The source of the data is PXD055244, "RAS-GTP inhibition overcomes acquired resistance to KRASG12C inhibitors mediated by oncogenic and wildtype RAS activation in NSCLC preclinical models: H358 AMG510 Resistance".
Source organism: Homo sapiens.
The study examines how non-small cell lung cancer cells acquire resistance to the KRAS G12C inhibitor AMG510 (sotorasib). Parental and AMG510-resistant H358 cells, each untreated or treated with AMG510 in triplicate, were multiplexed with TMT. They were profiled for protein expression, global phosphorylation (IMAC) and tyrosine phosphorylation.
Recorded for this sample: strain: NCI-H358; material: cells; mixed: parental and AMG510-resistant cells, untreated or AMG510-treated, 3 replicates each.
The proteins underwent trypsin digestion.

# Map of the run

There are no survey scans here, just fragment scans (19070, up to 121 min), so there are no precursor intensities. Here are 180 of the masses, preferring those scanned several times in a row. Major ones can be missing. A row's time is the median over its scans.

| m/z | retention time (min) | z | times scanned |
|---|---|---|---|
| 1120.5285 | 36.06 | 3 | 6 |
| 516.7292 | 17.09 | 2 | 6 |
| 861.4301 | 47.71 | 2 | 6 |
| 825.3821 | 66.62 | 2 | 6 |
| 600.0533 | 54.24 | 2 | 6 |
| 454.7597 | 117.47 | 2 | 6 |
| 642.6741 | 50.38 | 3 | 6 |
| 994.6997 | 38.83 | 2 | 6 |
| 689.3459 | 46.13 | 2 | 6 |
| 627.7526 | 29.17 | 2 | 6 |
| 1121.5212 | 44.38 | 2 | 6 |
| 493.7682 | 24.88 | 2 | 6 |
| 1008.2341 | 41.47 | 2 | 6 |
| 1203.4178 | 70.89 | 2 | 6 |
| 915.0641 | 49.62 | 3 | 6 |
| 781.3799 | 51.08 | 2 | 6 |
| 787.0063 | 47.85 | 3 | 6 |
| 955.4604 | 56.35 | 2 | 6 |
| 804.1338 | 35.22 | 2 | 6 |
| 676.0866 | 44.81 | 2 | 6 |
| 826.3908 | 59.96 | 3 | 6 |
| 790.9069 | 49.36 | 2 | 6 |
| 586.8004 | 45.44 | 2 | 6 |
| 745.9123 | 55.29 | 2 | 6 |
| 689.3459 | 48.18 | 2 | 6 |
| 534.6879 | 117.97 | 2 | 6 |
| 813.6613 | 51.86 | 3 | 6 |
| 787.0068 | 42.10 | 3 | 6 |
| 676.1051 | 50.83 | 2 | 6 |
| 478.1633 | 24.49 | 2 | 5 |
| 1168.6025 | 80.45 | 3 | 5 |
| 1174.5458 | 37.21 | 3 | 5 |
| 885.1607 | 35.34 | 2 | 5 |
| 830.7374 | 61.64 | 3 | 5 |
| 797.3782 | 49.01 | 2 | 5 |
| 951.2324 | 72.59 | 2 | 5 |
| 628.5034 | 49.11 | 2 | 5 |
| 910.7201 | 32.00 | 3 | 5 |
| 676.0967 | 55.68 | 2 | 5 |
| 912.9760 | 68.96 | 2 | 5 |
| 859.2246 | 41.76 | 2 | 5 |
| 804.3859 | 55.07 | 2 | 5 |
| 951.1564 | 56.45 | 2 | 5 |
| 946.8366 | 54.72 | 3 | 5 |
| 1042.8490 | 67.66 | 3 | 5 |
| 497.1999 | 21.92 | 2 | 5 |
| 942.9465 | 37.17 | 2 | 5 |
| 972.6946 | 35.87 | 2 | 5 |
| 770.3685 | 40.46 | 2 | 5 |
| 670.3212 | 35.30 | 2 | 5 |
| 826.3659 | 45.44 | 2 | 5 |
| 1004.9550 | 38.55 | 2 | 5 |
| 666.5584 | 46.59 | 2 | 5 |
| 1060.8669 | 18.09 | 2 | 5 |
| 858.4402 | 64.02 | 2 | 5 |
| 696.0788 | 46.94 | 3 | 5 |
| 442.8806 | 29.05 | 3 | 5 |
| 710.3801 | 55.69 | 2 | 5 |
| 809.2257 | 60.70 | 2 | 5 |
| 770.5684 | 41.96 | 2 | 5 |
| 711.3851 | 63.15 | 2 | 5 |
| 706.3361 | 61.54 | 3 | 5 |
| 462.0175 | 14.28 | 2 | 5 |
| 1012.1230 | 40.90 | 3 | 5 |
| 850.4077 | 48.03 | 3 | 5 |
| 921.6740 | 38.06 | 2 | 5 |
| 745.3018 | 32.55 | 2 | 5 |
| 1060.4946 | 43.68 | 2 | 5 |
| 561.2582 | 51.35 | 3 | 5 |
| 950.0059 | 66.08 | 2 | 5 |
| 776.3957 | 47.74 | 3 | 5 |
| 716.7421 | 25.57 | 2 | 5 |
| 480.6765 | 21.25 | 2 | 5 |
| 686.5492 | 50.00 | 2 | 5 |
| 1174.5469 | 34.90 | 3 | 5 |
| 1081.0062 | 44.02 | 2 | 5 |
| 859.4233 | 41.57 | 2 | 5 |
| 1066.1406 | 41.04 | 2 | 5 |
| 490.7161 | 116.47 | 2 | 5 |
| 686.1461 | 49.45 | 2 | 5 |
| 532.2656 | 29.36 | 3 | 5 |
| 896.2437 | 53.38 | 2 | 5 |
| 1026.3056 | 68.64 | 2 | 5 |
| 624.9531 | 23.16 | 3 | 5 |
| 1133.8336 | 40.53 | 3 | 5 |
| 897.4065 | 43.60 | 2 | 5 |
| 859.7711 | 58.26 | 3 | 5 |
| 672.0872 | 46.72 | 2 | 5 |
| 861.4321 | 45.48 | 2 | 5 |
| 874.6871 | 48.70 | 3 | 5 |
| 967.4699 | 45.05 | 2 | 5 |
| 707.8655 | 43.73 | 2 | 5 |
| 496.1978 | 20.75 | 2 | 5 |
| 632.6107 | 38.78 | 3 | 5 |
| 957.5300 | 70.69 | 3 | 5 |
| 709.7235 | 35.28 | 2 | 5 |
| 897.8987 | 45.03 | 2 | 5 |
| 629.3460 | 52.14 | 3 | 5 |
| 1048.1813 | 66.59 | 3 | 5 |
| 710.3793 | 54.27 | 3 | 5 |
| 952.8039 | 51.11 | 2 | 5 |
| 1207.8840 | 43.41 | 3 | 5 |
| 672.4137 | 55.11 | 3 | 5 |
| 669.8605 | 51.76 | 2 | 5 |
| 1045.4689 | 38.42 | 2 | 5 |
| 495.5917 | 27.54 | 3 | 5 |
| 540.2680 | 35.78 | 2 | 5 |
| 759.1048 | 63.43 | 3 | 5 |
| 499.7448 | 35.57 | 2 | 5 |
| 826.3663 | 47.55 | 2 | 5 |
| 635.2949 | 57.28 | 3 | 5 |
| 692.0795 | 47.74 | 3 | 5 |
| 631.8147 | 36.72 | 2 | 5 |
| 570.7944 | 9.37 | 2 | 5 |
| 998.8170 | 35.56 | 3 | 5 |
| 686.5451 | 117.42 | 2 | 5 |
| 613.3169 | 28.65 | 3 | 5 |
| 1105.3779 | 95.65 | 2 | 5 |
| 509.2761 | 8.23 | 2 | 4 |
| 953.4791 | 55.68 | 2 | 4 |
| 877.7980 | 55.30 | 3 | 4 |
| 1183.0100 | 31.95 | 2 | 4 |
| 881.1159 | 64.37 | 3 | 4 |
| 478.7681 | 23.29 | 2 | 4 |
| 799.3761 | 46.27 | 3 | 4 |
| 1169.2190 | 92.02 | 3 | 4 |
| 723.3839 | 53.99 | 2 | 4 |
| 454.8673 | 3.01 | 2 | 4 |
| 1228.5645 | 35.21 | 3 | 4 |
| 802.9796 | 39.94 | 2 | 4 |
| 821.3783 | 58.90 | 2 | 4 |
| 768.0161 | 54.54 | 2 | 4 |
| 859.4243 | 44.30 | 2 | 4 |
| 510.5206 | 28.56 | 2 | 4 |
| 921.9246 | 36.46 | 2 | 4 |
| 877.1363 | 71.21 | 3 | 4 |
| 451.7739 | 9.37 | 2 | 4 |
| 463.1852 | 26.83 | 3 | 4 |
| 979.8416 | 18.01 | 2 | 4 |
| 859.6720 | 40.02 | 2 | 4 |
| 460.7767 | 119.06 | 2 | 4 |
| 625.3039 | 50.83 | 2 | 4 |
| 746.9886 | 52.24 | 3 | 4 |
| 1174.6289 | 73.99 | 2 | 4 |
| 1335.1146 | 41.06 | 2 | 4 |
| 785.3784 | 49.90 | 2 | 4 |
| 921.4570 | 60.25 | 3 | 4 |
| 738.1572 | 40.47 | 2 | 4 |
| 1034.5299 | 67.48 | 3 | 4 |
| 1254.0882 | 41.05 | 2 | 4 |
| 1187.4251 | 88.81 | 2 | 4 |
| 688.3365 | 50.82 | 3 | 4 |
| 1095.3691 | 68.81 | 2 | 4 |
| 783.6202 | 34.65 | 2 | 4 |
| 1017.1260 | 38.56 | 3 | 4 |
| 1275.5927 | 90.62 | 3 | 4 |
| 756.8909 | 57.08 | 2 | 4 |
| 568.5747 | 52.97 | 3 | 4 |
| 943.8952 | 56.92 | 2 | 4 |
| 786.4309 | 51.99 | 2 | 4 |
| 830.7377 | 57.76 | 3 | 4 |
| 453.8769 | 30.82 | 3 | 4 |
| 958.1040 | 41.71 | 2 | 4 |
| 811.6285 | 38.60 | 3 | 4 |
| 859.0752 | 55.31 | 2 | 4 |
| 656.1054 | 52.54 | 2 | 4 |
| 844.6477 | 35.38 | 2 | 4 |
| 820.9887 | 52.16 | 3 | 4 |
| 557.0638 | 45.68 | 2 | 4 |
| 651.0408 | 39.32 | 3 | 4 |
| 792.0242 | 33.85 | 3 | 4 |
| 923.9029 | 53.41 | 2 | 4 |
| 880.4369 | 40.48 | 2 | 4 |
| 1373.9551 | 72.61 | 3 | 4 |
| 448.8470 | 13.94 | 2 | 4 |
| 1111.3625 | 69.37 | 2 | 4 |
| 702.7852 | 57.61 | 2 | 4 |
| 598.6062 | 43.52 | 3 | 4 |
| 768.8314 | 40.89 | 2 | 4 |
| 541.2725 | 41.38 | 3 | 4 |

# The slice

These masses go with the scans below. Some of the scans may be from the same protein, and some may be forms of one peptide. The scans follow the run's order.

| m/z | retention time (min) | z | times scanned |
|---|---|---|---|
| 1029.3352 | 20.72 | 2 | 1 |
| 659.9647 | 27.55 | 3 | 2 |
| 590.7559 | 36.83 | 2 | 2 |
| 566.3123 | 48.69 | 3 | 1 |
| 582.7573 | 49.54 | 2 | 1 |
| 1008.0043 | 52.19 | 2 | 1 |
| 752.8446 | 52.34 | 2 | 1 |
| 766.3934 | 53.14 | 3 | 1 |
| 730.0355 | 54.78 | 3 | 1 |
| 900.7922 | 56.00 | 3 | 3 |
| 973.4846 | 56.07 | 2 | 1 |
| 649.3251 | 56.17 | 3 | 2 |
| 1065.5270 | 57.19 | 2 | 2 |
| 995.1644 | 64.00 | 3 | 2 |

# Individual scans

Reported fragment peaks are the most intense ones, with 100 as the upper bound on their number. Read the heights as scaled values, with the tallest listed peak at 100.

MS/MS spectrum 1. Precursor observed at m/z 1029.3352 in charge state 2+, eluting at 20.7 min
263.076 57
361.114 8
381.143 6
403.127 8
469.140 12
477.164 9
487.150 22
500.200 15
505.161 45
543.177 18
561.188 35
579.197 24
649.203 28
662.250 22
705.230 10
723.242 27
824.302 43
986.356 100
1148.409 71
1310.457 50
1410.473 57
Ion assignments: no assignments
First choice: no peptide assigned

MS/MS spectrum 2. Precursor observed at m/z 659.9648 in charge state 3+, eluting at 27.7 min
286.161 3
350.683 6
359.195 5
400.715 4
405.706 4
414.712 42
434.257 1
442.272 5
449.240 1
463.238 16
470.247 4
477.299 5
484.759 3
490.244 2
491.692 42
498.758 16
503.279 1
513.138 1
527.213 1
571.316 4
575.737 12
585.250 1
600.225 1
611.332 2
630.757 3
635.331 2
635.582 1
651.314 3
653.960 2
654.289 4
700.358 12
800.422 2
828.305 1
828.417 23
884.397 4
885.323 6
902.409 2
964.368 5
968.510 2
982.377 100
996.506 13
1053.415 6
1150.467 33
Ion assignments: 470.247 (y(4)), 828.305 (y(6)), 885.323 (y(7)), 982.377 (y(8)), 491.692 (y(8)++), 1053.415 (y(9)), 527.213 (y(9)++), 1150.467 (y(10)), 575.737 (y(10)++), 442.272 (b(1)), 571.316 (b(2)), 286.161 (b(2)++), 700.358 (b(3)), 350.683 (b(3)++), 828.417 (b(4)), 414.712 (b(4)++), 463.238 (b(5)++), 996.506 (b(6)), 498.758 (b(6)++), 964.368 (y(8)-H2O), 630.757 (y(11)-H2O++), 405.706 (b(4)-H2O++), 490.244 (b(6)-NH3++), 800.422 (a(4)), 968.510 (a(6)), 653.960 (prec-H2O+++), 654.289 (prec-NH3+++), 513.138 (PGY(+79.97)D internal)
First choice: (+304.21)-HEEQPAPGY(+79.97)DTHGR (99%)
Protein: Tight junction protein 1 (TJP1, Q07157)

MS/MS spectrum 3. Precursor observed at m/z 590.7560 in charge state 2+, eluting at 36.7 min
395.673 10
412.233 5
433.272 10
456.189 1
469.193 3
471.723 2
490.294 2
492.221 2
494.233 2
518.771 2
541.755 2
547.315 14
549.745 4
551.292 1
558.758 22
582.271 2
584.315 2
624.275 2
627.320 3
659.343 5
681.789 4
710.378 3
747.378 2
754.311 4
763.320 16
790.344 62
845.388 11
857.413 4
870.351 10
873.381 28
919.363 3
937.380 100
Ion assignments: 433.272 (b(1)), 490.294 (b(2)), 547.315 (b(3)), 790.344 (b(4)), 937.380 (b(5)), 873.381 (b(5)-CH4SO), 919.363 (b(5)-H2O), 558.758 (prec-CH4SO++)
First choice: (+304.21)-QGGY(+79.97)M(+15.99)PQ (95%)
Protein: Interleukin-6 receptor subunit beta (IL6ST, P40189)

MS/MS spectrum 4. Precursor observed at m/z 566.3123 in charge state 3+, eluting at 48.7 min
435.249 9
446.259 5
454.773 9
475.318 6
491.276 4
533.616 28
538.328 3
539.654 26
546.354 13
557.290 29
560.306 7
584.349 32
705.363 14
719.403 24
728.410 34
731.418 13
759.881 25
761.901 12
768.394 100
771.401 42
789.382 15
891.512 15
Ion assignments: 584.349 (y(5)), 454.773 (y(8)++), 475.318 (b(2)), 546.354 (b(3)), 789.382 (b(4)), 557.290 (b(7)++), 705.363 (b(10)++), 761.901 (b(11)++), 891.512 (y(8)-NH3), 446.259 (y(8)-NH3++), 560.306 (prec-H2O+++)
First choice: (+304.21)-GLAY(+79.97)PARPAQLR (99%)
Protein: LEM domain-containing protein 2 (LEMD2, Q8NC56)

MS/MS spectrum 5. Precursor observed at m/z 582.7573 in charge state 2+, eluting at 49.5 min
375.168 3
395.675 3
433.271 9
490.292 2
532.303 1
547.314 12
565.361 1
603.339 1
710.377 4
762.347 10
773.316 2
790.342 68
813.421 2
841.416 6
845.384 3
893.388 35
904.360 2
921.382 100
Relative to scan 3, this peptide measures about 16.00 Da lighter. The peaks in common include that scan's b(1), b(2), b(3) and b(4). Moved by the same mass: scan 3's b(5) to 921.382.
Ion assignments: 375.168 (y(3)), 433.271 (b(1)), 490.292 (b(2)), 547.314 (b(3)), 790.342 (b(4)), 921.382 (b(5)), 773.316 (b(4)-NH3), 904.360 (b(5)-NH3), 762.347 (a(4)), 893.388 (a(5))
First choice: (+304.21)-QGGY(+79.97)MPQ (99%)
Protein: Interleukin-6 receptor subunit beta (IL6ST, P40189)

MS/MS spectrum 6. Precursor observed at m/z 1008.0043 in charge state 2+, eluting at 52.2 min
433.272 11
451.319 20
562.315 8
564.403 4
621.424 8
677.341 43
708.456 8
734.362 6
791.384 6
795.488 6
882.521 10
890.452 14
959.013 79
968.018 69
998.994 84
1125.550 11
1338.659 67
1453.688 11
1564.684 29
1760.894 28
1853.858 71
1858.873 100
Ion assignments: 451.319 (y(1)), 564.403 (y(2)), 621.424 (y(3)), 708.456 (y(4)), 795.488 (y(5)), 882.521 (y(6)), 1125.550 (y(7)), 1338.659 (y(10)), 1453.688 (y(11)), 433.272 (b(1)), 562.315 (b(2)), 677.341 (b(3)), 734.362 (b(4)), 791.384 (b(5)), 890.452 (b(6)), 1564.684 (b(12)), 959.013 (prec-H3PO4++), 998.994 (prec-H2O++)
First choice: (+304.21)-QEDGGVY(+79.97)SSSGLK(+304.21) (99%)
Protein: Tyrosine-protein kinase Fer (FER, P16591)

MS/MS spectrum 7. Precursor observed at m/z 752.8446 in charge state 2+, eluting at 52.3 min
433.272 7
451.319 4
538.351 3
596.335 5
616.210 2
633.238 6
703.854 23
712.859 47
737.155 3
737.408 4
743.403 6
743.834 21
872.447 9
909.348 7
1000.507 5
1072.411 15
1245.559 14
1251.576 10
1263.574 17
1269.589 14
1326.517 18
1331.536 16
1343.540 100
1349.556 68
Ion assignments: 633.238 (y(4)), 909.348 (y(6)), 1072.411 (y(7)), 433.272 (b(1)), 596.335 (b(2)), 743.403 (b(3)), 872.447 (b(4)), 1000.507 (b(5)), 616.210 (y(4)-NH3), 703.854 (prec-H3PO4++), 743.834 (prec-H2O++)
First choice: (+304.21)-QYFEQY(+79.97)SR (98%)
Protein: Tight junction protein 1 (TJP1, Q07157)

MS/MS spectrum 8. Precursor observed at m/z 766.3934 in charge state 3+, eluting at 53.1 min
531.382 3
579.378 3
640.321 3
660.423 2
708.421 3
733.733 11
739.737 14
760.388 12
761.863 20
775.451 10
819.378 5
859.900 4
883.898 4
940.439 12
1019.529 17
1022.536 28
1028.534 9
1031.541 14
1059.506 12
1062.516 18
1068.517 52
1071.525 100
Ion assignments: 579.378 (y(3)), 708.421 (y(4)), 640.321 (y(8)++), 761.863 (y(10)++), 819.378 (y(11)++), 883.898 (y(12)++), 940.439 (y(13)++), 531.382 (b(2)), 660.423 (b(3)), 775.451 (b(4)), 859.900 (b(11)++), 733.733 (prec-H3PO4+++), 760.388 (prec-H2O+++)
First choice: (+304.21)-LIEDNEY(+79.97)TAREGAK(+304.21) (98%)
Protein: Tyrosine-protein kinase Lck (LCK, P06239)

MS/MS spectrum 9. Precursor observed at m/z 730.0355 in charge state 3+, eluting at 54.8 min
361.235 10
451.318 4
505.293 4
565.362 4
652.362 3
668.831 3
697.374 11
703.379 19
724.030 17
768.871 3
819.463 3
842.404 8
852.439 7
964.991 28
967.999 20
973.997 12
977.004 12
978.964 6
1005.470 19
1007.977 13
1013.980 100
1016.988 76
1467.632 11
Ion assignments: 451.318 (y(1)), 565.362 (y(2)), 361.235 (y(3)++), 668.831 (y(8)++), 768.871 (y(10)++), 842.404 (y(11)++), 505.293 (b(2)), 652.362 (b(3)), 852.439 (b(5)), 1467.632 (b(10)), 819.463 (y(4)-NH3), 697.374 (prec-H3PO4+++), 724.030 (prec-H2O+++)
First choice: (+304.21)-AEFAEY(+79.97)ASVDRNK(+304.21) (95%)
Protein: Phosphoprotein associated with glycosphingolipid-enriched microdomains 1 (PAG1, Q9NWQ8)

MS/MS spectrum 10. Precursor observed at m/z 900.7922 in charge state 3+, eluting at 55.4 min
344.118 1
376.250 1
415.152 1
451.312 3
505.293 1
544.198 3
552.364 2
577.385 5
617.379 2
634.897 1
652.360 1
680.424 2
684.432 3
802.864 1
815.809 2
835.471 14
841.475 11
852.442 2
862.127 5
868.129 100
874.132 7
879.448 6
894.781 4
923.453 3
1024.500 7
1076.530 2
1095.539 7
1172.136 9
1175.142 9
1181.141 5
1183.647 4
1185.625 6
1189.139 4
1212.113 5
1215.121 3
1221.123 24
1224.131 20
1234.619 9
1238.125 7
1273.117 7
Compared with scan 9, the neutral mass is about 512.27 Da heavier. Recurring here: that scan's b(2), b(3) and b(5).
Ion assignments: 577.385 (y(4)++), 634.897 (y(5)++), 684.432 (y(6)++), 376.250 (b(1)), 505.293 (b(2)), 652.360 (b(3)), 852.442 (b(5)), 1076.530 (b(13)-H3PO4++), 868.129 (prec-H3PO4+++), 894.781 (prec-H2O+++)
First choice: (+304.21)-AEFAEY(+79.97)AS(+79.97)VDRNK(+304.21)K(+304.21) (99%)
Protein: Phosphoprotein associated with glycosphingolipid-enriched microdomains 1 (PAG1, Q9NWQ8)

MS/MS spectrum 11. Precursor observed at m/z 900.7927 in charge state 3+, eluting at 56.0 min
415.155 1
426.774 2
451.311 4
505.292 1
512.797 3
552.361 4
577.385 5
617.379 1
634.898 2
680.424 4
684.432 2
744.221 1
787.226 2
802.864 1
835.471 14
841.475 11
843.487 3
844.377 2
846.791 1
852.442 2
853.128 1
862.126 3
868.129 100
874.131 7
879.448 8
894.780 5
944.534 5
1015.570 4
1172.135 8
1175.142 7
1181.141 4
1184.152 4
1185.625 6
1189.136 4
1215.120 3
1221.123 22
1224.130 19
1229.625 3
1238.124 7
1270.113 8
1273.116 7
The same precursor as scan 10. The peaks in common include that scan's b(2), b(5), y(4)++, y(5)++ and y(6)++.
Ion assignments: 577.385 (y(4)++), 634.898 (y(5)++), 684.432 (y(6)++), 505.292 (b(2)), 852.442 (b(5)), 868.129 (prec-H3PO4+++), 894.780 (prec-H2O+++)
First choice: (+304.21)-AEFAEY(+79.97)AS(+79.97)VDRNK(+304.21)K(+304.21) (90%)
Protein: Phosphoprotein associated with glycosphingolipid-enriched microdomains 1 (PAG1, Q9NWQ8)

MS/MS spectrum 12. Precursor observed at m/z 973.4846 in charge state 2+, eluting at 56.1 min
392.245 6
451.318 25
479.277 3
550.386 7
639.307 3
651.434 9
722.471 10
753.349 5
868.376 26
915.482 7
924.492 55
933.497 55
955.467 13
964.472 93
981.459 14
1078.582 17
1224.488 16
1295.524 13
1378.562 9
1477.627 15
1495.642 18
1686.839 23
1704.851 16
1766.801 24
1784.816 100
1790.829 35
Ion assignments: 451.318 (y(1)), 550.386 (y(2)), 651.434 (y(3)), 722.471 (y(4)), 1078.582 (y(6)), 392.245 (b(1)), 479.277 (b(2)), 639.307 (b(3)), 753.349 (b(4)), 868.376 (b(5)), 981.459 (b(6)), 1224.488 (b(7)), 1295.524 (b(8)), 1495.642 (b(10)), 1378.562 (b(9)-H2O), 1477.627 (b(10)-H2O), 924.492 (prec-H3PO4++), 964.472 (prec-H2O++)
First choice: (+304.21)-SSC(+57.02)NDLY(+79.97)ATVK(+304.21) (99%)
Protein: Phosphoprotein associated with glycosphingolipid-enriched microdomains 1 (PAG1, Q9NWQ8)

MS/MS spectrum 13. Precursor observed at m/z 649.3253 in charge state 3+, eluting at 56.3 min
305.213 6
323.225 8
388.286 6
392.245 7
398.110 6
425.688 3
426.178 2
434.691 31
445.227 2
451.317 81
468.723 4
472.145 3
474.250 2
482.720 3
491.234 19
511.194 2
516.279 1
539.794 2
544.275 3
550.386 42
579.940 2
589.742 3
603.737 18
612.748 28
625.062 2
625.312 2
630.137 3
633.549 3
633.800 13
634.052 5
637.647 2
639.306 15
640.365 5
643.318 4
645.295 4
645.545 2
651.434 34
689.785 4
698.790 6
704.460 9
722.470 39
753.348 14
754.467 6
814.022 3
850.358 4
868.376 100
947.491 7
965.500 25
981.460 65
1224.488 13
Same neutral mass as scan 12, in a different charge state and at about the same time. Recurring here: scan 12's b(4), b(5), b(6), b(7), y(1), y(2), y(3) and y(4).
Ion assignments: 451.317 (y(1)), 550.386 (y(2)), 651.434 (y(3)), 722.470 (y(4)), 965.500 (y(5)), 539.794 (y(6)++), 392.245 (b(1)), 639.306 (b(3)), 753.348 (b(4)), 868.376 (b(5)), 981.460 (b(6)), 1224.488 (b(7)), 704.460 (y(4)-H2O), 947.491 (y(5)-H2O), 474.250 (y(5)-H2O++), 850.358 (b(5)-H2O), 643.318 (prec-H2O+++), 472.145 (DLY(+79.97) internal), 305.213 (tag ion)
First choice: (+304.21)-SSC(+57.02)NDLY(+79.97)ATVK(+304.21) (99%)
Protein: Phosphoprotein associated with glycosphingolipid-enriched microdomains 1 (PAG1, Q9NWQ8)

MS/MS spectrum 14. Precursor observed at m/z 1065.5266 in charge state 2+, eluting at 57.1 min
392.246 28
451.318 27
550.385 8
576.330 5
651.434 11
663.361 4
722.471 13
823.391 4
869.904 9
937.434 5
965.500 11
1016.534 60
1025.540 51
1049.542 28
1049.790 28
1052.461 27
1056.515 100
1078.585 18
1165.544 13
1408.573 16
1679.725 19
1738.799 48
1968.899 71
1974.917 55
Relative to scan 12, the neutral mass is about 184.08 Da heavier. Shared peaks include that scan's b(1), y(1), y(2), y(3), y(4) and y(6). Shifted by that mass: scan 12's b(2) to 663.361 (b(4) here), b(3) to 823.391 (b(5) here), b(4) to 937.434 (b(6) here), b(5) to 1052.461 (b(7) here), b(6) to 1165.544 (b(8) here).
Ion assignments: 451.318 (y(1)), 550.385 (y(2)), 651.434 (y(3)), 722.471 (y(4)), 965.500 (y(5)), 1078.585 (y(6)), 1738.799 (y(12)), 869.904 (y(12)++), 392.246 (b(1)), 576.330 (b(3)), 663.361 (b(4)), 823.391 (b(5)), 937.434 (b(6)), 1052.461 (b(7)), 1165.544 (b(8)), 1408.573 (b(9)), 1679.725 (b(12)), 1016.534 (prec-H3PO4++), 1056.515 (prec-H2O++)
First choice: (+304.21)-SPSSC(+57.02)NDLY(+79.97)ATVK(+304.21) (99%)
Protein: Phosphoprotein associated with glycosphingolipid-enriched microdomains 1 (PAG1, Q9NWQ8)

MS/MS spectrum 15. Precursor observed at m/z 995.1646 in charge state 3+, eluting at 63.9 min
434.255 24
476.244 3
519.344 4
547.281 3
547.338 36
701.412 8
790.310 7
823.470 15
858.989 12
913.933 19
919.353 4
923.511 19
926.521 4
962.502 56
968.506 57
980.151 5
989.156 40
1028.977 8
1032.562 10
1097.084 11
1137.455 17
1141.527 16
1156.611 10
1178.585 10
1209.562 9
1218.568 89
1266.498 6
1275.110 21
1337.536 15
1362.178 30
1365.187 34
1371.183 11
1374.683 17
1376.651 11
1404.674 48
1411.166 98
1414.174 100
Ion assignments: 476.244 (y(4)), 547.281 (y(5)), 790.310 (y(6)), 919.353 (y(7)), 1137.455 (y(9)), 1266.498 (y(10)), 1337.536 (y(11)), 913.933 (y(13)++), 1028.977 (y(15)++), 1141.527 (y(17)++), 1218.568 (y(19)++), 1275.110 (y(20)++), 434.255 (b(1)), 547.338 (b(2)), 701.412 (b(4)), 926.521 (b(6)), 1156.611 (b(8)), 823.470 (b(10)++), 858.989 (b(11)++), 923.511 (b(12)++), 1032.562 (b(14)++), 1097.084 (b(15)++), 1404.674 (b(20)++), 1209.562 (y(19)-H2O++), 519.344 (a(2)), 989.156 (prec-NH3+++)
First choice: (+304.21)-ELPGPQTEGK(+304.21)AEFAEY(+79.97)ASVDR at M+1 (99%)
Protein: Phosphoprotein associated with glycosphingolipid-enriched microdomains 1 (PAG1, Q9NWQ8)

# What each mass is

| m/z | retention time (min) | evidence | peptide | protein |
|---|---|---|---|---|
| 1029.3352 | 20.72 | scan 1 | unassigned | - |
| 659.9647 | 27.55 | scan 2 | (+304.21)-HEEQPAPGY(+79.97)DTHGR | TJP1 |
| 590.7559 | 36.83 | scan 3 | (+304.21)-QGGY(+79.97)M(+15.99)PQ | IL6ST |
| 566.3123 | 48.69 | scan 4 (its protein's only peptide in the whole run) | (+304.21)-GLAY(+79.97)PARPAQLR | LEMD2 (rests on one peptide) |
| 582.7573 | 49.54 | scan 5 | (+304.21)-QGGY(+79.97)MPQ | IL6ST |
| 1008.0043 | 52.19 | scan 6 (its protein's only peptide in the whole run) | (+304.21)-QEDGGVY(+79.97)SSSGLK(+304.21) | FER (rests on one peptide) |
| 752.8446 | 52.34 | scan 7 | (+304.21)-QYFEQY(+79.97)SR | TJP1 |
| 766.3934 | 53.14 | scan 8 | (+304.21)-LIEDNEY(+79.97)TAREGAK(+304.21) | LCK |
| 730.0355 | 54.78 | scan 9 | (+304.21)-AEFAEY(+79.97)ASVDRNK(+304.21) | PAG1 |
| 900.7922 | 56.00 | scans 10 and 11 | (+304.21)-AEFAEY(+79.97)AS(+79.97)VDRNK(+304.21)K(+304.21) | PAG1 |
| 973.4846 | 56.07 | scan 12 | (+304.21)-SSC(+57.02)NDLY(+79.97)ATVK(+304.21) | PAG1 |
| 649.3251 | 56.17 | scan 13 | (+304.21)-SSC(+57.02)NDLY(+79.97)ATVK(+304.21) | PAG1 |
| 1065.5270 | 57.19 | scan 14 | (+304.21)-SPSSC(+57.02)NDLY(+79.97)ATVK(+304.21) | PAG1 |
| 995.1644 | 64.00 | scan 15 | (+304.21)-ELPGPQTEGK(+304.21)AEFAEY(+79.97)ASVDR at M+1 | PAG1 |

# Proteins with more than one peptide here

- Scans 2 and 7: 2 peptides of Tight junction protein 1 (TJP1, Q07157). These scans cover residues 1157-1170 and 1190-1197 of its 1748 residues.
- Scans 9, 10, 11, 12, 13, 14 and 15: 5 peptides of Phosphoprotein associated with glycosphingolipid-enriched microdomains 1 (PAG1, Q9NWQ8). These scans cover residues 212-235 and 351-363 of its 432 residues.